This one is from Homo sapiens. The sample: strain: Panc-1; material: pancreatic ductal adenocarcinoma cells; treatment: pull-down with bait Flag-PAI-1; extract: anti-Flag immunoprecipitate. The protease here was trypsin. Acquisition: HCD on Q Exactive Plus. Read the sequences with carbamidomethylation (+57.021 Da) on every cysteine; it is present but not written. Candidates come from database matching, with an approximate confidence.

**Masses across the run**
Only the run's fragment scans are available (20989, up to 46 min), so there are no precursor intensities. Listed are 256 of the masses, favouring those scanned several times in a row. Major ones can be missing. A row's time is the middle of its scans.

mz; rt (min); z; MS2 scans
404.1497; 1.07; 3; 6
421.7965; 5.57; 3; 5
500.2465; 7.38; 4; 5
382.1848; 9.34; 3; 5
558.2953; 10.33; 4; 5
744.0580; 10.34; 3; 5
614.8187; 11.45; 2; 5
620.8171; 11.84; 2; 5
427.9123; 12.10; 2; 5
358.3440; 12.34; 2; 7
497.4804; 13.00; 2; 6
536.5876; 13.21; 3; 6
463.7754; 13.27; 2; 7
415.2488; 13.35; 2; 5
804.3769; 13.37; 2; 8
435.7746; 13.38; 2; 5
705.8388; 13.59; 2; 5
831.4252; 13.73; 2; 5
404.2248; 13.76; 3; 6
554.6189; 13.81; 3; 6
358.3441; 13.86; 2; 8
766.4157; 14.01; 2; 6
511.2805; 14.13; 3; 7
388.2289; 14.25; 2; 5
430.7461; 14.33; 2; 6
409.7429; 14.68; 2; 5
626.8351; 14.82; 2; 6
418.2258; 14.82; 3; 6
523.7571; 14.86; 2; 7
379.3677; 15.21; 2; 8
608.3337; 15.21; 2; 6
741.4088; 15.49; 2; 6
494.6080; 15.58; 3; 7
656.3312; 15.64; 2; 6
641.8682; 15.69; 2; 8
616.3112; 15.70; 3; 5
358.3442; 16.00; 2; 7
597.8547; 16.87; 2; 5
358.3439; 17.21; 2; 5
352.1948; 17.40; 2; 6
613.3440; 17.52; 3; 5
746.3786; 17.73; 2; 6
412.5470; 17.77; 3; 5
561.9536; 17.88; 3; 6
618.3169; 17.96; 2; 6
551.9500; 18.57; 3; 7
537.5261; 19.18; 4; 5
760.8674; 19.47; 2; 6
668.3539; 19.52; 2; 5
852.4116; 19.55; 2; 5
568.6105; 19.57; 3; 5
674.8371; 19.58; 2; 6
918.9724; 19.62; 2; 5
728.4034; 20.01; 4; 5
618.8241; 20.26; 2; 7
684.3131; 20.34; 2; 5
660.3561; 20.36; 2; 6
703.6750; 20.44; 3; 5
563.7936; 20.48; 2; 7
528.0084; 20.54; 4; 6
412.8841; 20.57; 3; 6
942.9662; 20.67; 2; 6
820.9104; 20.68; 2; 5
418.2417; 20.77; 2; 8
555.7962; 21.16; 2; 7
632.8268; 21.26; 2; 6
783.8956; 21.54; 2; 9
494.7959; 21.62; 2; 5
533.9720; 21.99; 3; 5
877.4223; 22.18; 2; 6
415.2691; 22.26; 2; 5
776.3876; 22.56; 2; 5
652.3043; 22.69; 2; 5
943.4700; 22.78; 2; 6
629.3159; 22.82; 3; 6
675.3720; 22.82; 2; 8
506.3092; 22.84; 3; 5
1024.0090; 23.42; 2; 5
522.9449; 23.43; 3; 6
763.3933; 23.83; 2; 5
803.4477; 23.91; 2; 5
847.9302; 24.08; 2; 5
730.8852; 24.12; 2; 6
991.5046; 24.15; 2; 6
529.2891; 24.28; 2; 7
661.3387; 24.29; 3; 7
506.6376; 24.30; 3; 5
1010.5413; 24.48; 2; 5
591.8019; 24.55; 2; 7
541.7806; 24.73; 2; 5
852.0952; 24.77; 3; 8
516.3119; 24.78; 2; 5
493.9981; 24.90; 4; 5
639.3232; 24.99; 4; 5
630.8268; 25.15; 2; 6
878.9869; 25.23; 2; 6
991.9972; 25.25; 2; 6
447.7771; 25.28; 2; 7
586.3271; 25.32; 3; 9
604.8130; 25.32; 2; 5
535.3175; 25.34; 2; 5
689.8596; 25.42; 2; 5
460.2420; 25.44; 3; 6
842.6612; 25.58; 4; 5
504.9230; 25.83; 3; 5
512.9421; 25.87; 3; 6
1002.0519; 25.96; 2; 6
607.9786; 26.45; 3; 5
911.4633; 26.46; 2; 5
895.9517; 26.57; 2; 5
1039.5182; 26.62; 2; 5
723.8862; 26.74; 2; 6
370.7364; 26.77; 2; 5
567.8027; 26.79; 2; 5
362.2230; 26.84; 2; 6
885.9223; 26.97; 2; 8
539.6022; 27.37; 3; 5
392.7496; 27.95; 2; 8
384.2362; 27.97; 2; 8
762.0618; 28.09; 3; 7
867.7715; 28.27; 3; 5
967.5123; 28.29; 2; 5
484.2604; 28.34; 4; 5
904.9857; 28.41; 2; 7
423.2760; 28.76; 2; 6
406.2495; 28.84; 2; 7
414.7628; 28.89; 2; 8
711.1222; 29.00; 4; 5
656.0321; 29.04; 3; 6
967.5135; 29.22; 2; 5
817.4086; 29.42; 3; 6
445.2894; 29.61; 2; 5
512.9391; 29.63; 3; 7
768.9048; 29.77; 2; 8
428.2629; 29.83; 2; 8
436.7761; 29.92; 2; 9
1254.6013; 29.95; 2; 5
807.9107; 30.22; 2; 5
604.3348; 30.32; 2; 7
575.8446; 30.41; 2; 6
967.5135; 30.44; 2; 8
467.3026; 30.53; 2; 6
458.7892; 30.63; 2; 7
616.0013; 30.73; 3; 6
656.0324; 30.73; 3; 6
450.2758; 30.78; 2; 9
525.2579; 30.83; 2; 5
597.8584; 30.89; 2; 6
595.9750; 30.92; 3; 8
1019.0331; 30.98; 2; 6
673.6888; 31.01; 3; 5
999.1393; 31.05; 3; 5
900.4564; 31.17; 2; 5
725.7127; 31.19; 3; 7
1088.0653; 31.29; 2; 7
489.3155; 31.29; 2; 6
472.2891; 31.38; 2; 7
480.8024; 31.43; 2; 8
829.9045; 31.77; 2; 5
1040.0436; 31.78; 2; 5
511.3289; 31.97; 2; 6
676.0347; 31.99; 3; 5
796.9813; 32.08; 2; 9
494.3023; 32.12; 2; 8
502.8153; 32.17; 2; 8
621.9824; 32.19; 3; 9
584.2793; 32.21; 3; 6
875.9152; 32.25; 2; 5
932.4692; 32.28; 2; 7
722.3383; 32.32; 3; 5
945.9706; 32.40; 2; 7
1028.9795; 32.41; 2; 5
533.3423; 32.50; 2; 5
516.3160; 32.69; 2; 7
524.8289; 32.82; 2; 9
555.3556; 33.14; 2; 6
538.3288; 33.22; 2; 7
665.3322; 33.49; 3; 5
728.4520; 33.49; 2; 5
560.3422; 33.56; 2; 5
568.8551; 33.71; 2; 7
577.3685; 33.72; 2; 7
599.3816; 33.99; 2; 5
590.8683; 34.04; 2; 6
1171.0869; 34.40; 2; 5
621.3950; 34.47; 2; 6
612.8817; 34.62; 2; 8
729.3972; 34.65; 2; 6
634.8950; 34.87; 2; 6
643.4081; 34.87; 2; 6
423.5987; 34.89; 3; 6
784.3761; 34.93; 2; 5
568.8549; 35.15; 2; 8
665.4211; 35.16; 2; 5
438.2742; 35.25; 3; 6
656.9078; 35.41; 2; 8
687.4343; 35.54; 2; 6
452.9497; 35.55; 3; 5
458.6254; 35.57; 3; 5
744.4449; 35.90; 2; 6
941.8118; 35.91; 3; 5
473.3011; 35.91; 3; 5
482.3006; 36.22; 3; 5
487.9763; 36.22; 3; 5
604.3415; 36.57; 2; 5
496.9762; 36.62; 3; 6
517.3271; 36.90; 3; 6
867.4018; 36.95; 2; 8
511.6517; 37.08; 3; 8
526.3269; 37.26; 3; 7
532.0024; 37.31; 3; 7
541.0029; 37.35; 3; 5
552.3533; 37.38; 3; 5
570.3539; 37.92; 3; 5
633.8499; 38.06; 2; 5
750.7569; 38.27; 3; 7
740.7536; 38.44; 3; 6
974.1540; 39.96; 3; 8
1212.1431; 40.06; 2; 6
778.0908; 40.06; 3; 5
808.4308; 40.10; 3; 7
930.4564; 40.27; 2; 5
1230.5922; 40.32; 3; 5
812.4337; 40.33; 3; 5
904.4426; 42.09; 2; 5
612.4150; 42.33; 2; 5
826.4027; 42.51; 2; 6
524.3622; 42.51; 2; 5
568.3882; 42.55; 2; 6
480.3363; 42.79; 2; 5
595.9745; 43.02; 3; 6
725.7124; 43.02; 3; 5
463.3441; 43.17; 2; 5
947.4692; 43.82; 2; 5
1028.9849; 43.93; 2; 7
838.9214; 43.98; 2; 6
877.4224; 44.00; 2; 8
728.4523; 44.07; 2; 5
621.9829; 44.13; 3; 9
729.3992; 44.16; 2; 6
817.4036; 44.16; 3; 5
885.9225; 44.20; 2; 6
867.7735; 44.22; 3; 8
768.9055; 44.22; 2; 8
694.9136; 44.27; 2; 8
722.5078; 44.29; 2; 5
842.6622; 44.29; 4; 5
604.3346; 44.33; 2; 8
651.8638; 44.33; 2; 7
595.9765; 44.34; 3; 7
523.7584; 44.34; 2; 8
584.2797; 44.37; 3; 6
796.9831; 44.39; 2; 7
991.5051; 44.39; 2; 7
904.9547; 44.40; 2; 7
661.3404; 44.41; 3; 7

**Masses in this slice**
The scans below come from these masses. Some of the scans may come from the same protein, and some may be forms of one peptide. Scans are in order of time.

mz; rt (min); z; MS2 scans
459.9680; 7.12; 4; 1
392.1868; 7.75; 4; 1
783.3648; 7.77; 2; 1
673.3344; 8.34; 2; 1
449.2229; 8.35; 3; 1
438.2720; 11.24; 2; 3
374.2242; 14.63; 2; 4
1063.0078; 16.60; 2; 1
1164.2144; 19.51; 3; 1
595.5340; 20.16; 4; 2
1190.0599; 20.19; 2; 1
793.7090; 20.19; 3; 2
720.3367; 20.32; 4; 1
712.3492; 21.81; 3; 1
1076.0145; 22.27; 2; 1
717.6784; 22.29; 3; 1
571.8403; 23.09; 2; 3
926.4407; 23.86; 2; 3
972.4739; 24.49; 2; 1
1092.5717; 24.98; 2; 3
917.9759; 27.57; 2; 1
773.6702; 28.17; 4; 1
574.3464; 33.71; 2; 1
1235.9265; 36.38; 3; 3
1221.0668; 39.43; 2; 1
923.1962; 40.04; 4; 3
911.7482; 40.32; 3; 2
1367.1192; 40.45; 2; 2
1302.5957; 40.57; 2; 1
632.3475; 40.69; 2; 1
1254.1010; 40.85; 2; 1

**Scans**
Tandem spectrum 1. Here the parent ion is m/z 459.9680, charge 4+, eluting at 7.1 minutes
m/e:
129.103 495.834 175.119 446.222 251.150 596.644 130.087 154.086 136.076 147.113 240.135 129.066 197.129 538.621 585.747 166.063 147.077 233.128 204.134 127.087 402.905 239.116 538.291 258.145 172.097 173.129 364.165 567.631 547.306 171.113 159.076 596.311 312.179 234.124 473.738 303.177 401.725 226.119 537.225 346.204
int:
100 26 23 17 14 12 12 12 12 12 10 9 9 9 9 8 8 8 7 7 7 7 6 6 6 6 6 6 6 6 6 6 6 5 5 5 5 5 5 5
Peak identities: nothing assigned
Candidates, best first: unassigned

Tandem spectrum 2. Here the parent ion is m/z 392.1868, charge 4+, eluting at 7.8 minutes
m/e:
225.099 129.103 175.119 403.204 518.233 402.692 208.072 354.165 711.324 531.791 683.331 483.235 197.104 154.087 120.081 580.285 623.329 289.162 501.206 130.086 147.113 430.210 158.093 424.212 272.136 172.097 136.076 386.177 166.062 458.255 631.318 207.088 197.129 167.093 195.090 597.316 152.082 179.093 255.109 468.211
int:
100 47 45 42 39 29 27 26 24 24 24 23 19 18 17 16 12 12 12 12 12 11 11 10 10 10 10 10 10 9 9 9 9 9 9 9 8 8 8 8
Peak identities:
175.119: y1 +R
289.162: y2 +N
403.204: y3 +N
518.233: y4 +D
631.318: y5 +I
430.210: y7 2+ +PM
225.099: b2 +SH
354.165: b6 2+
402.692: b7 2+ +P
468.211: b8 2+ +M
158.093: y1-NH3
272.136: y2-NH3
386.177: y3-NH3
501.206: y4-NH3
207.088: b2-H2O
197.104: a2
483.235: internal-PNRD
580.285: internal-PNRDP
711.324: internal-PNRDPM
Candidates, best first:
1. SHPNRDPMIDNNR, probability 0.99
Protein: Protein arginine N-methyltransferase 5 (PRMT5, O14744)

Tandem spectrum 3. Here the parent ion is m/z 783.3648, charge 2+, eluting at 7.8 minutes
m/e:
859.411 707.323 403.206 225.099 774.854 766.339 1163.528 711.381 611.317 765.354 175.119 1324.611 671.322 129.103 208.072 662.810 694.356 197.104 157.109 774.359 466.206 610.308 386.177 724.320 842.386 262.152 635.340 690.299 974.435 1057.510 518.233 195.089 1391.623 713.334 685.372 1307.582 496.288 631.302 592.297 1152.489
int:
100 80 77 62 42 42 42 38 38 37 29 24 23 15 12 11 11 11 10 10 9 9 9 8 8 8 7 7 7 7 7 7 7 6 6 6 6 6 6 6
The same neutral mass as scan 2, in a different charge state and at about the same time. Shared peaks include that scan's b2, y1, y3 and y4.
Peak identities:
175.119: y1 +R
403.206: y3 +NN
518.233: y4 +D
859.411: y7 +PMI
974.435: y8 +D
671.322: y11 2+ +PNR
225.099: b2 +SH
592.297: b5 +PNR
707.323: b6 +D
1163.528: b10
1391.623: b12 +NN
157.109: y1-H2O
386.177: y3-NH3
842.386: y7-NH3
1324.611: y11-NH3
662.810: y11-NH3 2+
690.299: b6-NH3
197.104: a2
774.359: precursor-H2O 2+
774.854: precursor-NH3 2+
Candidates, best first:
1. SHPNRDPMIDNNR, probability 0.99
Protein: Protein arginine N-methyltransferase 5 (PRMT5, O14744)

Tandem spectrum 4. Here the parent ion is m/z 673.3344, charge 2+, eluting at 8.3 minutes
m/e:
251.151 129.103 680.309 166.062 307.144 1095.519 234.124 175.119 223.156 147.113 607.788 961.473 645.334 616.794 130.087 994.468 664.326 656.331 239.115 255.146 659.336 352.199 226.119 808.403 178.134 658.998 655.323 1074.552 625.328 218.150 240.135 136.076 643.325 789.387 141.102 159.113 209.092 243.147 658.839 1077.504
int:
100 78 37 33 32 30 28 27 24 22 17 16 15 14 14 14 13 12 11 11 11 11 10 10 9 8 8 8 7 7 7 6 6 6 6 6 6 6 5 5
Peak identities:
147.113: y1 +K
307.144: y2 +C
680.309: y5 +PFE
808.403: y6 +K
994.468: y8 +GE
1095.519: y9 +T
616.794: y10 2+ +H
251.151: b2 +IH
352.199: b3 +T
129.103: y1-H2O
130.087: y1-NH3
1077.504: y9-H2O
607.788: y10-H2O 2+
223.156: a2
664.326: precursor-H2O 2+
239.115: internal-HT
Candidates, best first:
1. IHTGEKPFECK, probability 0.50
2. LHTGEKPFECK, probability 0.50
Leucine and isoleucine cannot be told apart here.
Protein: Zinc finger protein 780A (ZNF780A, O75290) (or a close relative)

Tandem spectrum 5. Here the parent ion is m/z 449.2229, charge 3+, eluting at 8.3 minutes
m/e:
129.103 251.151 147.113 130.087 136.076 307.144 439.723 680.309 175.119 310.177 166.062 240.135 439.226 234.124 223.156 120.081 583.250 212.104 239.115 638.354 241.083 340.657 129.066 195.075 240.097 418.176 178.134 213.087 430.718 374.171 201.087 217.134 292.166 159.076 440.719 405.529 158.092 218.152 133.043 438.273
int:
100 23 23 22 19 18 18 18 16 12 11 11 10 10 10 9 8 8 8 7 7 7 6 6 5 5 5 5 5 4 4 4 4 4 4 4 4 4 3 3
Peak identities:
147.113: y1 +K
307.144: y2 +C
583.250: y4 +FE
680.309: y5 +P
340.657: y5 2+
251.151: b2 +IH
129.103: y1-H2O
130.087: y1-NH3
418.176: y3-H2O
223.156: a2
374.171: internal-PFE
120.081: immonium F
133.043: immonium C(cam)
Candidates, best first:
1. IHTGEKPFECK, probability 0.50
2. LHTGEKPFECK, probability 0.50
Leucine and isoleucine cannot be told apart here.
Protein: Zinc finger protein 780A (ZNF780A, O75290) (or a close relative)

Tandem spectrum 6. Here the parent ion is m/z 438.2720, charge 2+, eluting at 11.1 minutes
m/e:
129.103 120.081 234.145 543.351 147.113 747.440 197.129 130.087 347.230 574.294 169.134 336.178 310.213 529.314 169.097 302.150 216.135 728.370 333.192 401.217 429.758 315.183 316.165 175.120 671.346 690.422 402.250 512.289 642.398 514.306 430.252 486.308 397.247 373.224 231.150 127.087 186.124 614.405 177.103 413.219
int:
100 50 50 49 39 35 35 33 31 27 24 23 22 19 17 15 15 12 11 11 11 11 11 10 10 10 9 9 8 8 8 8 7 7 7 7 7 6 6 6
Peak identities:
147.113: y1 +K
234.145: y2 +S
347.230: y3 +L
543.351: y5 +PV
690.422: y6 +F
747.440: y7 +G
186.124: b2 +KG
333.192: b3 +F
529.314: b5 +PV
642.398: b6 +L
129.103: y1-H2O
130.087: y1-NH3
216.135: y2-H2O
169.097: b2-NH3
315.183: b3-H2O
316.165: b3-NH3
413.219: b4-NH3
512.289: b5-NH3
614.405: a6
429.758: precursor-NH3 2+
169.134: internal-PV-CO
197.129: internal-PV
302.150: internal-GFP
310.213: internal-PVL
397.247: internal-PVLS
401.217: internal-GFPV
120.081: immonium F
Candidates, best first:
1. KGFPVLSK, probability 0.99
Protein: Protein arginine N-methyltransferase 5 (PRMT5, O14744)

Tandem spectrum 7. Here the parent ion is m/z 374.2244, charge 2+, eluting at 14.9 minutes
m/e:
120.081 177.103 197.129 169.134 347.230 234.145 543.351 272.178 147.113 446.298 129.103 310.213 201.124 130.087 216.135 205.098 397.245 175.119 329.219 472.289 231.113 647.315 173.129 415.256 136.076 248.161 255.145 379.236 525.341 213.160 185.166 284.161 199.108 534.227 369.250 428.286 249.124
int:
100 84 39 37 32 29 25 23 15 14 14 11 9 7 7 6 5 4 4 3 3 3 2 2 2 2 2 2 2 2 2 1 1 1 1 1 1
Against scan 6, this peptide measures about 128.10 Da lighter. Recurring here: that scan's y1, y2, y3 and y5. Shifted by that mass: that scan's b3 to 205.098 (b2 here).
Peak identities:
147.113: y1 +K
234.145: y2 +S
347.230: y3 +L
446.298: y4 +V
543.351: y5 +P
272.178: y5 2+
205.098: b2 +GF
129.103: y1-H2O
130.087: y1-NH3
216.135: y2-H2O
329.219: y3-H2O
428.286: y4-H2O
525.341: y5-H2O
177.103: a2
169.134: internal-PV-CO
173.129: internal-LS-CO
185.166: internal-VL-CO
197.129: internal-PV
201.124: internal-LS
213.160: internal-VL
310.213: internal-PVL
397.245: internal-PVLS
120.081: immonium F
Candidates, best first:
1. GFPVLSK, probability 0.99
Protein: Protein arginine N-methyltransferase 5 (PRMT5, O14744)

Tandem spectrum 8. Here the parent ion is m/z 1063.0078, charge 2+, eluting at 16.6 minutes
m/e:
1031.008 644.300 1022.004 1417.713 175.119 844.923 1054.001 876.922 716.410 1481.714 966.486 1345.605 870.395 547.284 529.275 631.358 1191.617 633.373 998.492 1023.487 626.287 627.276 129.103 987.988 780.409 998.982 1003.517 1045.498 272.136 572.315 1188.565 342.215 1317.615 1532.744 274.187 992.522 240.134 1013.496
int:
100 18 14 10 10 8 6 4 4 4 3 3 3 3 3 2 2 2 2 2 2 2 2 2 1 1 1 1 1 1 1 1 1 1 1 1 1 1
Peak identities:
175.119: y1 +R
274.187: y2 +V
633.373: y5 +PYV
780.409: y6 +M(+15.99)
1481.714: y12
876.922: y14 2+ +RD
998.492: y16 2+ +KD
529.275: b4
644.300: b5 +D
870.395: b7 +PE
1345.605: b11
716.410: y6-CH4SO
992.522: y8-CH4SO
1191.617: y10-CH4SO
1417.713: y12-CH4SO
1532.744: y13-CH4SO
844.923: y14-CH4SO 2+
966.486: y16-CH4SO 2+
240.134: b2-H2O
626.287: b5-H2O
627.276: b5-NH3
1317.615: a11
1031.008: precursor-CH4SO 2+
1054.001: precursor-H2O 2+
Candidates, best first:
1. EKDRDPEAQFEM(+15.99)PYVVR, probability 0.99
Protein: Protein arginine N-methyltransferase 5 (PRMT5, O14744)

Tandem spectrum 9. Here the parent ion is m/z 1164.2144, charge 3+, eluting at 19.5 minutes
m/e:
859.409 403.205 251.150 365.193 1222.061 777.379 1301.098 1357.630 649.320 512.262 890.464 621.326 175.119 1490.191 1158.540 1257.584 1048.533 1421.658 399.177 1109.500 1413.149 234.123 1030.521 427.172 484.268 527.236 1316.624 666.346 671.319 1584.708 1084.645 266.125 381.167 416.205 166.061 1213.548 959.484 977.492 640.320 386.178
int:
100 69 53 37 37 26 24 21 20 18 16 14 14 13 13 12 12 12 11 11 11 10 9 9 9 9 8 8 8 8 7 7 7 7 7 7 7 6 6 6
Compared with scan 2, this peptide measures about 1924.90 Da heavier. Shared peaks include that scan's y1 and y3. Shifted by that mass, divided by the ion's charge: scan 2's b6 2+ to 1316.624 (b22 2+ here).
Peak identities:
175.119: y1 +R
403.205: y3 +NN
859.409: y7
671.319: y11 2+
1109.500: y18 2+
1222.061: y20 2+ +PQ
1257.584: y21 2+ +A
1301.098: y22 2+ +S
1357.630: y23 2+ +L
1421.658: y24 2+ +Q
1490.191: y25 2+ +H
251.150: b2 +LH
365.193: b3 +N
512.262: b4 +F
649.320: b5 +H
777.379: b6 +Q
890.464: b7 +L
977.492: b8 +S
1048.533: b9 +A
1316.624: b22 2+
386.178: y3-NH3
1213.548: y20-NH3 2+
1413.149: y24-NH3 2+
959.484: b8-H2O
1030.521: b9-H2O
484.268: a4
621.326: a5
1158.540: precursor-NH3 3+
266.125: internal-HQ
399.177: internal-HNF
527.236: internal-NFHQ
Candidates, best first:
1. LHNFHQLSAPQPCFTFSHPNRDPMIDNNR, probability 0.90
Protein: Protein arginine N-methyltransferase 5 (PRMT5, O14744)

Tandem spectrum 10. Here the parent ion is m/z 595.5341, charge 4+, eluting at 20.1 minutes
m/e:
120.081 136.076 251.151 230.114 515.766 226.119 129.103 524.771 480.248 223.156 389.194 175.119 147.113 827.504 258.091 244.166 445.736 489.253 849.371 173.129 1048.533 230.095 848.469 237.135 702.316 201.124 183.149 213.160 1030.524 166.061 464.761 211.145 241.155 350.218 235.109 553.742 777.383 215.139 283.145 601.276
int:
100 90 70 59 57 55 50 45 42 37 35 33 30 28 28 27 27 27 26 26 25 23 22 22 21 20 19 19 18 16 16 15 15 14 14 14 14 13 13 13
Compared with scan 9, this peptide measures about 1111.51 Da lighter. Shared peaks include that scan's b2, b6 and b9. Shifted by that mass, divided by the ion's charge: scan 9's y18 2+ to 553.742 (y9 2+ here).
Peak identities:
230.114: y2 +PN
601.276: y5 +FSH
702.316: y6 +T
553.742: y9 2+ +PCF
251.151: b2 +LH
777.383: b6
389.194: b6 2+
445.736: b7 2+ +L
489.253: b8 2+ +S
1048.533: b9 +A
524.771: b9 2+
480.248: b8-H2O 2+
1030.524: b9-H2O
515.766: b9-H2O 2+
223.156: a2
173.129: internal-LS-CO
201.124: internal-LS
226.119: internal-PQ
230.095: internal-PC-CO
235.109: internal-FS
258.091: internal-PC
120.081: immonium F
Candidates, best first:
1. LHNFHQLSAPQPCFTFSHPN, probability 0.90
Protein: Protein arginine N-methyltransferase 5 (PRMT5, O14744)

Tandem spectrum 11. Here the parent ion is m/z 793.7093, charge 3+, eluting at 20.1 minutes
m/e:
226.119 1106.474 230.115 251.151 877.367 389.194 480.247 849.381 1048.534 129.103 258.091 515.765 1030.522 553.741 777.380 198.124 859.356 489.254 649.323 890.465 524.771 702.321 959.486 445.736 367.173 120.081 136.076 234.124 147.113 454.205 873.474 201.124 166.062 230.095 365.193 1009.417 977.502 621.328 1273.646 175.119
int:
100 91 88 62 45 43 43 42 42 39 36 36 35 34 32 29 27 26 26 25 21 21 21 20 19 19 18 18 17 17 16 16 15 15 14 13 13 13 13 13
The same neutral mass as scan 10, in a different charge state and at about the same time. Recurring here: that scan's b6 2+, b7 2+, b8 2+, b9, b9 2+, y2, y6 and y9 2+.
Peak identities:
230.115: y2 +PN
367.173: y3 +H
454.205: y4 +S
702.321: y6 +TF
1009.417: y8 +CF
1106.474: y9 +P
553.741: y9 2+
251.151: b2 +LH
365.193: b3 +N
649.323: b5 +FH
777.380: b6 +Q
389.194: b6 2+
890.465: b7 +L
445.736: b7 2+
977.502: b8 +S
489.254: b8 2+
1048.534: b9 +A
524.771: b9 2+
1273.646: b11 +PQ
959.486: b8-H2O
480.247: b8-H2O 2+
1030.522: b9-H2O
515.765: b9-H2O 2+
621.328: a5
198.124: internal-PQ-CO
201.124: internal-LS
226.119: internal-PQ
230.095: internal-PC-CO
258.091: internal-PC
120.081: immonium F
Candidates, best first:
1. LHNFHQLSAPQPCFTFSHPN, probability 0.99
Protein: Protein arginine N-methyltransferase 5 (PRMT5, O14744)

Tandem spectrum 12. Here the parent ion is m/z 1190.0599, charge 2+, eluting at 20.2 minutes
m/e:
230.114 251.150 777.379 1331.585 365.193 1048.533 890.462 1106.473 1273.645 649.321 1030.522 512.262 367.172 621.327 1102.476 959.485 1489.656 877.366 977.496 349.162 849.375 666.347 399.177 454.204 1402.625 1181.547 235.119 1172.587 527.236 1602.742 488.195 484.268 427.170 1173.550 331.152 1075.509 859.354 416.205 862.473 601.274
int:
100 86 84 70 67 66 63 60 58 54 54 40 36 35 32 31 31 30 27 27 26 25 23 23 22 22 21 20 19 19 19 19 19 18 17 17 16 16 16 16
The same neutral mass as scan 11, in a different charge state and at about the same time. Recurring here: scan 11's b7, b8, b9, b11, y2, y3, y4 and y9.
Peak identities:
230.114: y2 +PN
367.172: y3 +H
454.204: y4 +S
601.274: y5 +F
1106.473: y9
1331.585: y11 +PQ
1402.625: y12 +A
1489.656: y13 +S
1602.742: y14 +L
251.150: b2 +LH
365.193: b3 +N
512.262: b4 +F
649.321: b5 +H
777.379: b6 +Q
890.462: b7 +L
977.496: b8 +S
1048.533: b9 +A
1273.645: b11 +PQ
1075.509: b18 2+
349.162: y3-H2O
959.485: b8-H2O
1030.522: b9-H2O
484.268: a4
621.327: a5
862.473: a7
1181.547: precursor-NH3 2+
235.119: internal-HP
399.177: internal-HNF
527.236: internal-NFHQ
Candidates, best first:
1. LHNFHQLSAPQPCFTFSHPN, probability 0.99
Protein: Protein arginine N-methyltransferase 5 (PRMT5, O14744)

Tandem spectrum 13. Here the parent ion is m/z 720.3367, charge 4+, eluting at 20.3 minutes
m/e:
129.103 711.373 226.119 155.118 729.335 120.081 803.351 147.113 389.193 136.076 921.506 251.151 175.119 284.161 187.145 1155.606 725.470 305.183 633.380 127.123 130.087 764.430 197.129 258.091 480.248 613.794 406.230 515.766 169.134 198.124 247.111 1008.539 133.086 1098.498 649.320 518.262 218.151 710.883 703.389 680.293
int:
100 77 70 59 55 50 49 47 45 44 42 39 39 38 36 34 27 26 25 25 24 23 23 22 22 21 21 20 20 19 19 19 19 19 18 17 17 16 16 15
Against scan 10, the neutral mass is about 499.21 Da heavier. Shared peaks include scan 10's b2 and b6 2+. Shifted by that mass, divided by the ion's charge: scan 10's y2 to 729.335 (y6 here), y9 2+ to 803.351 (y13 2+ here).
Peak identities:
247.111: y2 +PM
729.335: y6
803.351: y13 2+
251.151: b2 +LH
649.320: b5 +NFH
389.193: b6 2+ +Q
480.248: b8-H2O 2+
515.766: b9-H2O 2+
120.081: immonium F
Candidates, best first:
1. LHNFHQLSAPQPCFTFSHPNRDPM, probability 0.90
Protein: Protein arginine N-methyltransferase 5 (PRMT5, O14744)

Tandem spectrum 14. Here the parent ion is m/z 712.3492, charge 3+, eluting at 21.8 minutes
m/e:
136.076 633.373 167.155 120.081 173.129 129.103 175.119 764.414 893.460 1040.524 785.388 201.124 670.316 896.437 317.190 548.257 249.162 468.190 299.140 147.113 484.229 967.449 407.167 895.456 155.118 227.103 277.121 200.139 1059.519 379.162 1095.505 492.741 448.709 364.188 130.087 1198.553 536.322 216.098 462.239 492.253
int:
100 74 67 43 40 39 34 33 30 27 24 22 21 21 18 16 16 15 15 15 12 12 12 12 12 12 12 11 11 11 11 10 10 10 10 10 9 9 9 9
Peak identities:
175.119: y1 +R
536.322: y4 +YVV
633.373: y5 +P
317.190: y5 2+
764.414: y6 +M
893.460: y7 +E
1040.524: y8 +F
670.316: b5
448.709: b7 2+ +PE
967.449: b8 +A
484.229: b8 2+
1095.505: b9 +Q
548.257: b9 2+
227.103: internal-PE
277.121: internal-FE
120.081: immonium F
136.076: immonium Y
Candidates, best first:
1. (+26.02)-EKDRDPEAQFEMPYVVR, probability 0.65
2. something unlisted, probability 0.35
Protein: Protein arginine N-methyltransferase 5 (PRMT5, O14744), if the peptide is right

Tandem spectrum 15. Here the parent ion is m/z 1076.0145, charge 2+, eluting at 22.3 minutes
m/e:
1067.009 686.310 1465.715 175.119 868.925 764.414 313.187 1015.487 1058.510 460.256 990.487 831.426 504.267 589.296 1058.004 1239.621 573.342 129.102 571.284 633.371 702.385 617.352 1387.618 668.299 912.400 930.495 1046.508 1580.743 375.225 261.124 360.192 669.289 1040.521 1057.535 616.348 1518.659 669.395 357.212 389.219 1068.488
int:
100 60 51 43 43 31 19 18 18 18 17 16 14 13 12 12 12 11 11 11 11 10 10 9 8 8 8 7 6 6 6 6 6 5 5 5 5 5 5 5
Peak identities:
175.119: y1 +R
633.371: y5
764.414: y6 +M
1040.521: y8 +FE
1239.621: y10 +AQ
1465.715: y12 +PE
1580.743: y13 +D
868.925: y14 2+ +R
990.487: y16 2+ +KD
571.284: b4
686.310: b5 +D
912.400: b7 +PE
1387.618: b11
1518.659: b12 +M
616.348: y5-NH3
668.299: b5-H2O
669.289: b5-NH3
1067.009: precursor-H2O 2+
261.124: internal-PY
360.192: internal-PYV
Candidates, best first:
1. (+42.01)-EKDRDPEAQFEMPYVVR, probability 0.90
Protein: Protein arginine N-methyltransferase 5 (PRMT5, O14744)

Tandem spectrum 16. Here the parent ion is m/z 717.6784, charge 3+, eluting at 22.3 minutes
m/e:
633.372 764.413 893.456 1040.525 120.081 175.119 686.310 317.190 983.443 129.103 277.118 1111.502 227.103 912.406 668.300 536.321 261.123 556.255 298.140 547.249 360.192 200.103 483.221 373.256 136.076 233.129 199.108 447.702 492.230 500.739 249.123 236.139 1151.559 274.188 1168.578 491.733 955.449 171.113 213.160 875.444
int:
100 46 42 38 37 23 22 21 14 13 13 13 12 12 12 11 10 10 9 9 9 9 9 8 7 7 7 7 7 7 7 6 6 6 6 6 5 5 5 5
Same neutral mass as scan 15, in a different charge state and at about the same time. Shared peaks include scan 15's b5, b7, y1, y5, y6 and y8.
Peak identities:
175.119: y1 +R
274.188: y2 +V
373.256: y3 +V
536.321: y4 +Y
633.372: y5 +P
317.190: y5 2+
764.413: y6 +M
893.456: y7 +E
1040.525: y8 +F
1168.578: y9 +Q
686.310: b5
912.406: b7 +PE
983.443: b8 +A
492.230: b8 2+
1111.502: b9 +Q
556.255: b9 2+
875.444: y7-H2O
1151.559: y9-NH3
668.300: b5-H2O
447.702: b7-H2O 2+
483.221: b8-H2O 2+
547.249: b9-H2O 2+
955.449: a8
199.108: internal-PE-CO
200.103: internal-AQ
227.103: internal-PE
233.129: internal-PY-CO
249.123: internal-FE-CO
261.123: internal-PY
277.118: internal-FE
298.140: internal-PEA
360.192: internal-PYV
120.081: immonium F
136.076: immonium Y
Candidates, best first:
1. (+42.01)-EKDRDPEAQFEMPYVVR, probability 0.80
2. EK(+42.01)DRDPEAQFEMPYVVR, probability 0.05
3. something unlisted, probability 0.15
Too few site-determining ions to place the modification firmly.
Protein: Protein arginine N-methyltransferase 5 (PRMT5, O14744)

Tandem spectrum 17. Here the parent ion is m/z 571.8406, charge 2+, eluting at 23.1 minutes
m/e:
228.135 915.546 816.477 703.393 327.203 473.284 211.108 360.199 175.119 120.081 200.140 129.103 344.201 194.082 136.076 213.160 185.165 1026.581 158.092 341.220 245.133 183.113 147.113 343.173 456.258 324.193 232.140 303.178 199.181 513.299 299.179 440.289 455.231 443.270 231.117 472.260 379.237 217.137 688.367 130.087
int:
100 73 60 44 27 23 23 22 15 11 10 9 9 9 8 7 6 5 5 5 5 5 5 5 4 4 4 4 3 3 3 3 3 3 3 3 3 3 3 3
Peak identities:
175.119: y1 +R
232.140: y2 +G
303.178: y3 +A
360.199: y4 +G
473.284: y5 +L
703.393: y7 +MV
816.477: y8 +L
915.546: y9 +V
228.135: b2 +VQ
327.203: b3 +V
440.289: b4 +L
158.092: y1-NH3
343.173: y4-NH3
456.258: y5-NH3
1026.581: y10-NH3
211.108: b2-NH3
200.140: a2
185.165: internal-VL-CO
213.160: internal-VL
217.137: internal-LM-CO
231.117: internal-MV
245.133: internal-LM
341.220: internal-QVL
344.201: internal-VLM
443.270: internal-VLMV
472.260: internal-QVLM
Candidates, best first:
1. VQVLMVLGAGR, probability 0.99
Protein: Protein arginine N-methyltransferase 5 (PRMT5, O14744)

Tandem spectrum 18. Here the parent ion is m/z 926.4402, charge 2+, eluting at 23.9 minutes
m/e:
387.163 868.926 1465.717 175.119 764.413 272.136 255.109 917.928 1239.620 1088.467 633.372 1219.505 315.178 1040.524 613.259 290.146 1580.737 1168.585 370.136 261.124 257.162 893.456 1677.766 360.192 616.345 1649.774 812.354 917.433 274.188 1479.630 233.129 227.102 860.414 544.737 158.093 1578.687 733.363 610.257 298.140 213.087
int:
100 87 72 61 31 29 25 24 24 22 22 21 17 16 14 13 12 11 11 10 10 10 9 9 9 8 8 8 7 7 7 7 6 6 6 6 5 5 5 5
Against scan 8, this peptide measures about 273.14 Da lighter. Recurring here: scan 8's y1, y2 and y5.
Peak identities:
175.119: y1 +R
274.188: y2 +V
633.372: y5 +PYV
764.413: y6 +M
893.456: y7 +E
1040.524: y8 +F
1168.585: y9 +Q
1239.620: y10 +A
1465.717: y12 +PE
733.363: y12 2+
1580.737: y13 +D
868.926: y14 2+ +R
272.136: b2 +DR
387.163: b3 +D
613.259: b5 +PE
812.354: b7 +AQ
1088.467: b9 +FE
544.737: b9 2+
1219.505: b10 +M
610.257: b10 2+
1479.630: b12 +PY
1578.687: b13 +V
1677.766: b14 +V
158.093: y1-NH3
257.162: y2-NH3
616.345: y5-NH3
860.414: y14-NH3 2+
255.109: b2-NH3
370.136: b3-NH3
1649.774: a14
917.433: precursor-H2O 2+
917.928: precursor-NH3 2+
213.087: internal-DP
227.102: internal-PE
233.129: internal-PY-CO
261.124: internal-PY
298.140: internal-PEA
360.192: internal-PYV
Candidates, best first:
1. DRDPEAQFEMPYVVR, probability 0.99
Protein: Protein arginine N-methyltransferase 5 (PRMT5, O14744)

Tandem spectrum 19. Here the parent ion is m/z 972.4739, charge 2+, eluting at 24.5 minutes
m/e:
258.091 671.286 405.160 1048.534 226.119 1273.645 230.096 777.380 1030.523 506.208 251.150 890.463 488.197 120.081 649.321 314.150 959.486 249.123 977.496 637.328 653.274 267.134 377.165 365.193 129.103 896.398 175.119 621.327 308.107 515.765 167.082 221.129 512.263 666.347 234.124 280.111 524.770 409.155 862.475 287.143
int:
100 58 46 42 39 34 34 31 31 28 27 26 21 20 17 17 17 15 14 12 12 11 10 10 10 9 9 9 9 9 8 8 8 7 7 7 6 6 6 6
Relative to scan 12, the neutral mass is about 435.17 Da lighter. Recurring here: that scan's b3, b4, b5, b6, b7, b8, b9 and b11. Moved by the same mass: scan 12's y9 to 671.286 (y5 here), y11 to 896.398 (y7 here).
Peak identities:
267.134: y2 +TF
671.286: y5 +PCF
896.398: y7 +PQ
251.150: b2 +LH
365.193: b3 +N
512.263: b4 +F
649.321: b5 +H
777.380: b6 +Q
890.463: b7 +L
977.496: b8 +S
1048.534: b9 +A
524.770: b9 2+
1273.645: b11 +PQ
637.328: b11 2+
249.123: y2-H2O
653.274: y5-H2O
959.486: b8-H2O
1030.523: b9-H2O
515.765: b9-H2O 2+
621.327: a5
226.119: internal-PQ
230.096: internal-PC-CO
258.091: internal-PC
280.111: internal-CF-CO
308.107: internal-CF
405.160: internal-PCF
409.155: internal-CFT
506.208: internal-PCFT
120.081: immonium F
Candidates, best first:
1. LHNFHQLSAPQPCFTF, probability 0.90
Protein: Protein arginine N-methyltransferase 5 (PRMT5, O14744)

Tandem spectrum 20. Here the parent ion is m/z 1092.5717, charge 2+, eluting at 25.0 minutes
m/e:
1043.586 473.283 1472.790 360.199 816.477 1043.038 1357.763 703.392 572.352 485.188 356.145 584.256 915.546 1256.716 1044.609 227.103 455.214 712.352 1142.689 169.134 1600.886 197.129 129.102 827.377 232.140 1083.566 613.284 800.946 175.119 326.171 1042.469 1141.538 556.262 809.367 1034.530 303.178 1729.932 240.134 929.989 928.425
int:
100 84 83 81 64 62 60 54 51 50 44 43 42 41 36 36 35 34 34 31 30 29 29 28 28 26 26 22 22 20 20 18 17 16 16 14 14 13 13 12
Compared with scan 17, this peptide measures about 1041.46 Da heavier. Shared peaks include that scan's y1, y2, y3, y4, y5, y7, y8 and y9.
Peak identities:
175.119: y1 +R
232.140: y2 +G
303.178: y3 +A
360.199: y4 +G
473.283: y5 +L
572.352: y6 +V
703.392: y7 +M
816.477: y8 +L
915.546: y9 +V
1256.716: y12 +NVQ
1357.763: y13 +T
1472.790: y14 +D
1600.886: y15 +K
800.946: y15 2+
1729.932: y16 +E
929.989: y17 2+ +E
1043.038: y19 2+ +PE
197.129: b2 +VP
326.171: b3 +E
455.214: b4 +E
584.256: b5 +E
712.352: b6 +K
827.377: b7 +D
928.425: b8 +T
1042.469: b9 +N
1141.538: b10 +V
1034.530: y19-NH3 2+
809.367: b7-H2O
169.134: a2
556.262: a5
1083.566: precursor-H2O 2+
227.103: internal-PE
356.145: internal-PEE
485.188: internal-PEEE
613.284: internal-PEEEK
Candidates, best first:
1. VPEEEKDTNVQVLMVLGAGR, probability 0.99
Protein: Protein arginine N-methyltransferase 5 (PRMT5, O14744)

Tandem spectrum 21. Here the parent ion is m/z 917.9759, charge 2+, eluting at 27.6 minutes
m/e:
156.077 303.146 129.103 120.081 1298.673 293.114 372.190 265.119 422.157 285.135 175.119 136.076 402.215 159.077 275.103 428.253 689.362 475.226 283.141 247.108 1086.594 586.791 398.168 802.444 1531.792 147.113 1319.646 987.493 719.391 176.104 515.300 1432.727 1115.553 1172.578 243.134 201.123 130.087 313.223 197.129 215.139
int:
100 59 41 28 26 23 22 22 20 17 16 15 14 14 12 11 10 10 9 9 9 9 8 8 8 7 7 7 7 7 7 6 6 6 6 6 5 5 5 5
Peak identities:
147.113: y1 +K
1319.646: y14
1432.727: y15 +I
402.215: b3 +KIC
515.300: b4 +I
129.103: y1-H2O
130.087: y1-NH3
Candidates, best first:
1. KICILGDCSGVVGDGGVK with an M+1 precursor, probability 0.55
2. FHGRAFNDPFIQKEK with an M+1 precursor, probability 0.10
3. something unlisted, probability 0.35
Another sequence also explains some of the peaks.
Protein: Zinc phosphodiesterase ELAC protein 1 (ELAC1, Q9H777), if the peptide is right

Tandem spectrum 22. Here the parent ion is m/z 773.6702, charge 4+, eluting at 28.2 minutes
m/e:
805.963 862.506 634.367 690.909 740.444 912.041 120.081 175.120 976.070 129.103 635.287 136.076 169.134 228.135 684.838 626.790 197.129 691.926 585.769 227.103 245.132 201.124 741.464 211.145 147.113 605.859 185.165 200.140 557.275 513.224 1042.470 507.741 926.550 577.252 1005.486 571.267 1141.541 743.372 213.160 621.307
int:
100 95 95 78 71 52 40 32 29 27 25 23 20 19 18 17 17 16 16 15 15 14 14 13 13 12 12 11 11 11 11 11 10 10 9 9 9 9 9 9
Compared with scan 20, this peptide measures about 907.52 Da heavier. Recurring here: scan 20's b2, b9, b10 and y1.
Peak identities:
175.120: y1 +R
926.550: y9
605.859: y12 2+ +AGR
634.367: y13 2+ +G
690.909: y14 2+ +L
740.444: y15 2+ +V
805.963: y16 2+ +M
862.506: y17 2+ +L
912.041: y18 2+ +V
976.070: y19 2+ +Q
197.129: b2 +VP
1042.470: b9
1141.541: b10 +V
684.838: b12 2+ +QV
513.224: b9-NH3 2+
626.790: b11-NH3 2+
169.134: a2
185.165: internal-VL-CO
200.140: internal-VQ-CO
201.124: internal-SL
211.145: internal-PL
213.160: internal-VL
227.103: internal-PE
228.135: internal-VQ
245.132: internal-LM
Candidates, best first:
1. VPEEEKDTNVQVLMVLGAGRGPLVNASLR, probability 0.90
Protein: Protein arginine N-methyltransferase 5 (PRMT5, O14744)

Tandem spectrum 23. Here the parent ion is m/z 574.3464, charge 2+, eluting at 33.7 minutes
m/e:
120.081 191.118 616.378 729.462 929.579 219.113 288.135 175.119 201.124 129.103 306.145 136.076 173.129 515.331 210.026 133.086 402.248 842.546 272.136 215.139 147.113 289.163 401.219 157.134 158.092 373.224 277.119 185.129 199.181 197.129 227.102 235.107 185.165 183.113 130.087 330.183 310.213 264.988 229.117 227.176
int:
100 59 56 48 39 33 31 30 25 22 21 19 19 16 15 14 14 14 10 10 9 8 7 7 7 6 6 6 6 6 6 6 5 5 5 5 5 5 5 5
Peak identities:
175.119: y1 +R
289.163: y2 +N
402.248: y3 +L
515.331: y4 +L
616.378: y5 +T
729.462: y6 +L
842.546: y7 +L
929.579: y8 +S
219.113: b2 +AF
306.145: b3 +S
158.092: y1-NH3
272.136: y2-NH3
288.135: b3-H2O
401.219: b4-H2O
191.118: a2
173.129: internal-SL-CO
183.113: internal-SL-H2O
197.129: internal-LT-H2O
199.181: internal-LL-CO
201.124: internal-SL
215.139: internal-LT
227.176: internal-LL
235.107: internal-FS
120.081: immonium F
Candidates, best first:
1. AFSLLTLLNR, probability 0.99
Protein: Zinc finger protein 780A (ZNF780A, O75290)

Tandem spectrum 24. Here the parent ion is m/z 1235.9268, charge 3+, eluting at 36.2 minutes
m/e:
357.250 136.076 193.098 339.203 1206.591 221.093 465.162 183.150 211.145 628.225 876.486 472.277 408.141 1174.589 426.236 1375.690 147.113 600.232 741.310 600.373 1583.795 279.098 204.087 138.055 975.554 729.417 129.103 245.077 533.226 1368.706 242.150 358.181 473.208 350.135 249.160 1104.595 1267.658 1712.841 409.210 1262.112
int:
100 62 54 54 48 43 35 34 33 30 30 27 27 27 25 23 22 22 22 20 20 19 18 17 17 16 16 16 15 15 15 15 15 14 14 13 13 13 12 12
Peak identities:
147.113: y1 +K
357.250: y3 +PI
472.277: y4 +D
600.373: y5 +K
729.417: y6 +E
876.486: y7 +F
975.554: y8 +V
1104.595: y9 +E
1267.658: y10 +Y
1368.706: y11 +T
1583.795: y13 +SQ
1712.841: y14 +E
1206.591: y20 2+
1375.690: y23 2+ +PLQ
221.093: b2 +GY
350.135: b3 +E
465.162: b4 +D
628.225: b5 +Y
741.310: b6 +L
129.103: y1-H2O
1174.589: y20-CH4SO 2+
1262.112: y21-NH3 2+
193.098: a2
600.232: a5
183.150: internal-PL-CO
211.145: internal-PL
242.150: internal-LQ
245.077: internal-ED
279.098: internal-DY
339.203: internal-PLQ
358.181: internal-PLM(+15.99)
408.141: internal-YED
426.236: internal-LQSP
473.208: internal-PLM(+15.99)D
136.076: immonium Y
Candidates, best first:
1. GYEDYLQSPLQPLM(+15.99)DNLESQTYEVFEKDPIK, probability 0.99
Protein: Protein arginine N-methyltransferase 5 (PRMT5, O14744)

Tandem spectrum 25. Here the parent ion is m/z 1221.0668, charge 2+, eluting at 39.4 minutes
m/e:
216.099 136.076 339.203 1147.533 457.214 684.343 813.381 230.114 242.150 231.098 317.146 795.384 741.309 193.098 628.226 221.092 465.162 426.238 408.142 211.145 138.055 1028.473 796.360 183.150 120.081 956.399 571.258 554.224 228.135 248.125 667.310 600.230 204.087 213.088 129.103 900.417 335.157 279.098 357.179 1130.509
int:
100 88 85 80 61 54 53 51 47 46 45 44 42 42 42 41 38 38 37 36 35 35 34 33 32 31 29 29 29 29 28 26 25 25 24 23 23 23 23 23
Relative to scan 24, the neutral mass is about 1264.64 Da lighter. The peaks in common include that scan's b2, b4, b5 and b6.
Peak identities:
248.125: y2 +QT
335.157: y3 +S
1147.533: y10
221.092: b2 +GY
465.162: b4 +ED
628.226: b5 +Y
741.309: b6 +L
956.399: b8 +QS
230.114: y2-H2O
231.098: y2-NH3
317.146: y3-H2O
1130.509: y10-NH3
193.098: a2
600.230: a5
339.203: internal-PLQ
357.179: internal-NLE
408.142: internal-YED
426.238: internal-LQSP
457.214: internal-PLMD
571.258: internal-PLMDN
684.343: internal-PLMDNL
136.076: immonium Y
Candidates, best first:
1. GYEDYLQSPLQPLMDNLESQT, probability 0.90
Protein: Protein arginine N-methyltransferase 5 (PRMT5, O14744)

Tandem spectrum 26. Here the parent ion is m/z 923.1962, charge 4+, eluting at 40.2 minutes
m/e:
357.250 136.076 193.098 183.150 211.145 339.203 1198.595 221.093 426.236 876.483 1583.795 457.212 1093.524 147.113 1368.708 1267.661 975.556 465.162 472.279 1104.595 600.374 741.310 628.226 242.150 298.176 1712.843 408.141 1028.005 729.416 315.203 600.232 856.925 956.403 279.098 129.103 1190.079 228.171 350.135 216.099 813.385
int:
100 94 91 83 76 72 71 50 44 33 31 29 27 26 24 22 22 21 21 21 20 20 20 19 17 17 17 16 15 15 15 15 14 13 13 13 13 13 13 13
Against scan 24, the neutral mass is about 16.00 Da lighter. Recurring here: scan 24's y6, y7, y8, y9, y10, y11, y13 and y14. Shifted by that mass, divided by the ion's charge: that scan's y20 2+ to 1198.595.
Peak identities:
147.113: y1 +K
357.250: y3 +PI
472.279: y4 +D
600.374: y5 +K
729.416: y6 +E
876.483: y7 +F
975.556: y8 +V
1104.595: y9 +E
1267.661: y10 +Y
1368.708: y11 +T
1583.795: y13 +SQ
1712.843: y14 +E
856.925: y14 2+
1028.005: y17 2+ +DNL
1093.524: y18 2+ +M
1198.595: y20 2+ +PL
221.093: b2 +GY
350.135: b3 +E
465.162: b4 +D
628.226: b5 +Y
741.310: b6 +L
956.403: b8 +QS
129.103: y1-H2O
1190.079: y20-NH3 2+
193.098: a2
600.232: a5
183.150: internal-PL-CO
211.145: internal-PL
216.099: internal-QS
242.150: internal-LQ
279.098: internal-DY
298.176: internal-SPL
339.203: internal-PLQ
408.141: internal-YED
426.236: internal-LQSP
457.212: internal-PLMD
136.076: immonium Y
Candidates, best first:
1. GYEDYLQSPLQPLMDNLESQTYEVFEKDPIK, probability 0.99
Protein: Protein arginine N-methyltransferase 5 (PRMT5, O14744)

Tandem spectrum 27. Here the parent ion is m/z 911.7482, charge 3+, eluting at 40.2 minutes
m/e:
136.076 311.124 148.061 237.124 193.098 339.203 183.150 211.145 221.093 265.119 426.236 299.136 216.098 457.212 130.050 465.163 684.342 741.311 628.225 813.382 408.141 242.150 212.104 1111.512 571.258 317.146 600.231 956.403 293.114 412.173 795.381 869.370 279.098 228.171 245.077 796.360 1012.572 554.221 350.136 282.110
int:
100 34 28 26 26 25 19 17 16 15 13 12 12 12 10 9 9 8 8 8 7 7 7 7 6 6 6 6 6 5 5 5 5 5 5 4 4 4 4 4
Relative to scan 25, the neutral mass is about 292.10 Da heavier. Shared peaks include that scan's b2, b4, b5, b6 and b8.
Peak identities:
148.061: y1 +E
311.124: y2 +Y
412.173: y3 +T
221.093: b2 +GY
350.136: b3 +E
465.163: b4 +D
628.225: b5 +Y
741.311: b6 +L
869.370: b7 +Q
956.403: b8 +S
130.050: y1-H2O
293.114: y2-H2O
193.098: a2
600.231: a5
183.150: internal-PL-CO
211.145: internal-PL
216.098: internal-QS
237.124: internal-TY-CO
242.150: internal-LQ
245.077: internal-ED
265.119: internal-TY
279.098: internal-DY
299.136: internal-SQT-H2O
317.146: internal-SQT
339.203: internal-PLQ
408.141: internal-YED
426.236: internal-LQSP
457.212: internal-PLMD
571.258: internal-PLMDN
684.342: internal-PLMDNL
136.076: immonium Y
Candidates, best first:
1. GYEDYLQSPLQPLMDNLESQTYE, probability 0.90
Protein: Protein arginine N-methyltransferase 5 (PRMT5, O14744)

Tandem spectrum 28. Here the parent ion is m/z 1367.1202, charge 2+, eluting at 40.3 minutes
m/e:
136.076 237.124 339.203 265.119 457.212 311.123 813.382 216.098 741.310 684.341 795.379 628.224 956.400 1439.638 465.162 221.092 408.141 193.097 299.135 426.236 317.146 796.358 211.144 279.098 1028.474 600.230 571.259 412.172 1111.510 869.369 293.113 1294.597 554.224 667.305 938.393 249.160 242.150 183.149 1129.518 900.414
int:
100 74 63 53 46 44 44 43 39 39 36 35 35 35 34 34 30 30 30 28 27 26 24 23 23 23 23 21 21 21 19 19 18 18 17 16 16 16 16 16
Same neutral mass as scan 27, at another charge and at about the same time. Recurring here: scan 27's b2, b4, b5, b6, b7, b8, y2 and y3.
Peak identities:
311.123: y2 +YE
412.172: y3 +T
1439.638: y12
221.092: b2 +GY
465.162: b4 +ED
628.224: b5 +Y
741.310: b6 +L
869.369: b7 +Q
956.400: b8 +S
1294.597: b11 +PLQ
293.113: y2-H2O
938.393: b8-H2O
193.097: a2
600.230: a5
299.135: internal-SQT-H2O
317.146: internal-SQT
339.203: internal-PLQ
408.141: internal-YED
426.236: internal-LQSP
457.212: internal-PLMD
571.259: internal-PLMDN
684.341: internal-PLMDNL
136.076: immonium Y
Candidates, best first:
1. GYEDYLQSPLQPLMDNLESQTYE, probability 0.90
Protein: Protein arginine N-methyltransferase 5 (PRMT5, O14744)

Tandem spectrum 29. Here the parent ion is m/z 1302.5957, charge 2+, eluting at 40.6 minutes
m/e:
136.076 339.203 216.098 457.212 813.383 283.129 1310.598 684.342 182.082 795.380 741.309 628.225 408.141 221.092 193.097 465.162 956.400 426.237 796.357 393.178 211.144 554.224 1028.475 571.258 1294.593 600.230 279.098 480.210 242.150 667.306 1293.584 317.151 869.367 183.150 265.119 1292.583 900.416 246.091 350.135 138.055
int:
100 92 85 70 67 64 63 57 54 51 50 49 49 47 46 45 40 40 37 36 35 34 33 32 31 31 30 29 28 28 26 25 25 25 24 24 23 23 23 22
Relative to scan 27, the neutral mass is about 129.05 Da lighter. The peaks in common include scan 27's b2, b3, b4, b5, b6, b7 and b8. Shifted by that mass: that scan's y2 to 182.082 (y1 here), y3 to 283.129 (y2 here).
Peak identities:
182.082: y1 +Y
283.129: y2 +T
1310.598: y11
221.092: b2 +GY
350.135: b3 +E
465.162: b4 +D
628.225: b5 +Y
741.309: b6 +L
869.367: b7 +Q
956.400: b8 +S
1294.593: b11 +PLQ
265.119: y2-H2O
393.178: y3-H2O
480.210: y4-H2O
1292.583: y11-H2O
193.097: a2
600.230: a5
1293.584: precursor-H2O 2+
183.150: internal-PL-CO
211.144: internal-PL
216.098: internal-QS
242.150: internal-LQ
279.098: internal-DY
339.203: internal-PLQ
408.141: internal-YED
426.237: internal-LQSP
457.212: internal-PLMD
571.258: internal-PLMDN
684.342: internal-PLMDNL
136.076: immonium Y
Candidates, best first:
1. GYEDYLQSPLQPLMDNLESQTY, probability 0.90
Protein: Protein arginine N-methyltransferase 5 (PRMT5, O14744)

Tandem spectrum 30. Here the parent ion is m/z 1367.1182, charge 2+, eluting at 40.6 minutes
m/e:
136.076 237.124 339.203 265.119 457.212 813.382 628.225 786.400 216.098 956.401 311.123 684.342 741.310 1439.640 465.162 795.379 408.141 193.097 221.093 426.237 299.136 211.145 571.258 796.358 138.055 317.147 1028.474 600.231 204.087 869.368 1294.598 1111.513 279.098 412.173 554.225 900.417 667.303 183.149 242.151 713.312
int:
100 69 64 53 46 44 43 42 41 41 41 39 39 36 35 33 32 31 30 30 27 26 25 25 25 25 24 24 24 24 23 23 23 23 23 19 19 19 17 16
Same neutral mass as scan 27, in a different charge state and at about the same time. The peaks in common include scan 27's b2, b4, b5, b6, b7, b8, y2 and y3.
Peak identities:
311.123: y2 +YE
412.173: y3 +T
1439.640: y12
221.093: b2 +GY
465.162: b4 +ED
628.225: b5 +Y
741.310: b6 +L
869.368: b7 +Q
956.401: b8 +S
1294.598: b11 +PLQ
193.097: a2
600.231: a5
713.312: a6
299.136: internal-SQT-H2O
317.147: internal-SQT
339.203: internal-PLQ
408.141: internal-YED
426.237: internal-LQSP
457.212: internal-PLMD
571.258: internal-PLMDN
684.342: internal-PLMDNL
136.076: immonium Y
Candidates, best first:
1. GYEDYLQSPLQPLMDNLESQTYE, probability 0.90
Protein: Protein arginine N-methyltransferase 5 (PRMT5, O14744)

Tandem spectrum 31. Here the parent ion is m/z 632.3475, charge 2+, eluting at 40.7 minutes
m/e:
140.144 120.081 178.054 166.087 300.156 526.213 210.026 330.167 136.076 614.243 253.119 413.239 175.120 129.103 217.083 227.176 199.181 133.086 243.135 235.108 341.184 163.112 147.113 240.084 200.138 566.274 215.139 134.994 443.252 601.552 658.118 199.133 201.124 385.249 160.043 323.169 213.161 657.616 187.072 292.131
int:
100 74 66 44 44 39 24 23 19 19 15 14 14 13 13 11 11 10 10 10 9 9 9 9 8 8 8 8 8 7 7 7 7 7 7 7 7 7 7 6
Peak identities:
166.087: y1 +F
253.119: y2 +S
187.072: b2 +AD
300.156: b3 +I
413.239: b4 +I
235.108: y2-H2O
292.131: y3-H2O
385.249: a4
330.167: internal-SEL
443.252: internal-SELL
120.081: immonium F
Candidates, best first:
1. ADIIVSELLGSF, probability 0.80
2. something unlisted, probability 0.20
Protein: Protein arginine N-methyltransferase 5 (PRMT5, O14744), if the peptide is right

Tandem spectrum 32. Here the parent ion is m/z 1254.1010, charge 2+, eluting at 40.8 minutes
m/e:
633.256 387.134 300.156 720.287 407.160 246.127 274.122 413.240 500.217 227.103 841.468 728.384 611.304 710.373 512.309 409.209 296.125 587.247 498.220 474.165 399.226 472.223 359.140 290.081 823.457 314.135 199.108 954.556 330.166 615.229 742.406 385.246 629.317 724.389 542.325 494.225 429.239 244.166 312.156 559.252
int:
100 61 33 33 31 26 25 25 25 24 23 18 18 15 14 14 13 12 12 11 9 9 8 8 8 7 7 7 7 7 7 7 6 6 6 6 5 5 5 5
Peak identities:
407.160: y3 +CLD
633.256: y5 +PE
720.287: y6 +S
300.156: b3 +ADI
413.240: b4 +I
512.309: b5 +V
728.384: b7 +SE
841.468: b8 +L
954.556: b9 +L
710.373: b7-H2O
823.457: b8-H2O
385.246: a4
199.108: internal-PE-CO
227.103: internal-PE
246.127: internal-CL-CO
274.122: internal-CL
290.081: internal-EC
296.125: internal-SPE-H2O
312.156: internal-SEL-H2O
314.135: internal-SPE
330.166: internal-SEL
387.134: internal-PEC
474.165: internal-SPEC
500.217: internal-PECL
Candidates, best first:
1. ADIIVSELLGSFADNELSPECLD, probability 0.90
Protein: Protein arginine N-methyltransferase 5 (PRMT5, O14744)

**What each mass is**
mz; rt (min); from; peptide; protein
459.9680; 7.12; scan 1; unknown; -
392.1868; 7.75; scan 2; SHPNRDPMIDNNR; PRMT5
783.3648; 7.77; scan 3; SHPNRDPMIDNNR; PRMT5
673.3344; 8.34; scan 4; IHTGEKPFECK (I or L uncertain); ZNF780A (or a close relative)
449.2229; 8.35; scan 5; IHTGEKPFECK (I or L uncertain); ZNF780A (or a close relative)
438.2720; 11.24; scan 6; KGFPVLSK; PRMT5
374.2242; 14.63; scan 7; GFPVLSK; PRMT5
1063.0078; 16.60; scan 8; EKDRDPEAQFEM(+15.99)PYVVR; PRMT5
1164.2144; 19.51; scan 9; LHNFHQLSAPQPCFTFSHPNRDPMIDNNR; PRMT5
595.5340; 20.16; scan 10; LHNFHQLSAPQPCFTFSHPN; PRMT5
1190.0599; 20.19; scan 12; LHNFHQLSAPQPCFTFSHPN; PRMT5
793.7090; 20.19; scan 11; LHNFHQLSAPQPCFTFSHPN; PRMT5
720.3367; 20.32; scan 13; LHNFHQLSAPQPCFTFSHPNRDPM; PRMT5
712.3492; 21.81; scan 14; (+26.02)-EKDRDPEAQFEMPYVVR (uncertain); PRMT5, if the peptide is right
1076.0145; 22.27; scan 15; (+42.01)-EKDRDPEAQFEMPYVVR; PRMT5
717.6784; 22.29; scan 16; (+42.01)-EKDRDPEAQFEMPYVVR (site uncertain); PRMT5
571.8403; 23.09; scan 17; VQVLMVLGAGR; PRMT5
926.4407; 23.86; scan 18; DRDPEAQFEMPYVVR; PRMT5
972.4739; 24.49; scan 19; LHNFHQLSAPQPCFTF; PRMT5
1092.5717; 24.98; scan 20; VPEEEKDTNVQVLMVLGAGR; PRMT5
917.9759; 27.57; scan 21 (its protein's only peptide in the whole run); KICILGDCSGVVGDGGVK with an M+1 precursor (uncertain); ELAC1, if the peptide is right (rests on one peptide)
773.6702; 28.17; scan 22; VPEEEKDTNVQVLMVLGAGRGPLVNASLR; PRMT5
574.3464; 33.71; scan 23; AFSLLTLLNR; ZNF780A
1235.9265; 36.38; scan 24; GYEDYLQSPLQPLM(+15.99)DNLESQTYEVFEKDPIK; PRMT5
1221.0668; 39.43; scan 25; GYEDYLQSPLQPLMDNLESQT; PRMT5
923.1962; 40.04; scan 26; GYEDYLQSPLQPLMDNLESQTYEVFEKDPIK; PRMT5
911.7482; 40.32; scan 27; GYEDYLQSPLQPLMDNLESQTYE; PRMT5
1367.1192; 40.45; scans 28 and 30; GYEDYLQSPLQPLMDNLESQTYE; PRMT5
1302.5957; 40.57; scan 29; GYEDYLQSPLQPLMDNLESQTY; PRMT5
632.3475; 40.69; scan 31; ADIIVSELLGSF (uncertain); PRMT5, if the peptide is right
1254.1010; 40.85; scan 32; ADIIVSELLGSFADNELSPECLD; PRMT5

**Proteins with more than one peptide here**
- Scans 2, 3, 6, 7, 8, 9, 10, 11, 12, 13, 15, 16, 17, 18, 19, 20, 22, 24, 25, 26, 27, 28, 29, 30 and 32: 17 peptides of Protein arginine N-methyltransferase 5 (PRMT5, O14744). These scans cover residues 241-248, 303-333, 349-377, 429-451 and 489-534 of its 637 residues. Scans 14 and 31 may belong here too.
- Scans 4, 5 and 23: 2 peptides of Zinc finger protein 780A (ZNF780A, O75290). These scans cover residues 186-196 and 229-238 of its 641 residues. 1 of the peptides could also come from a close relative.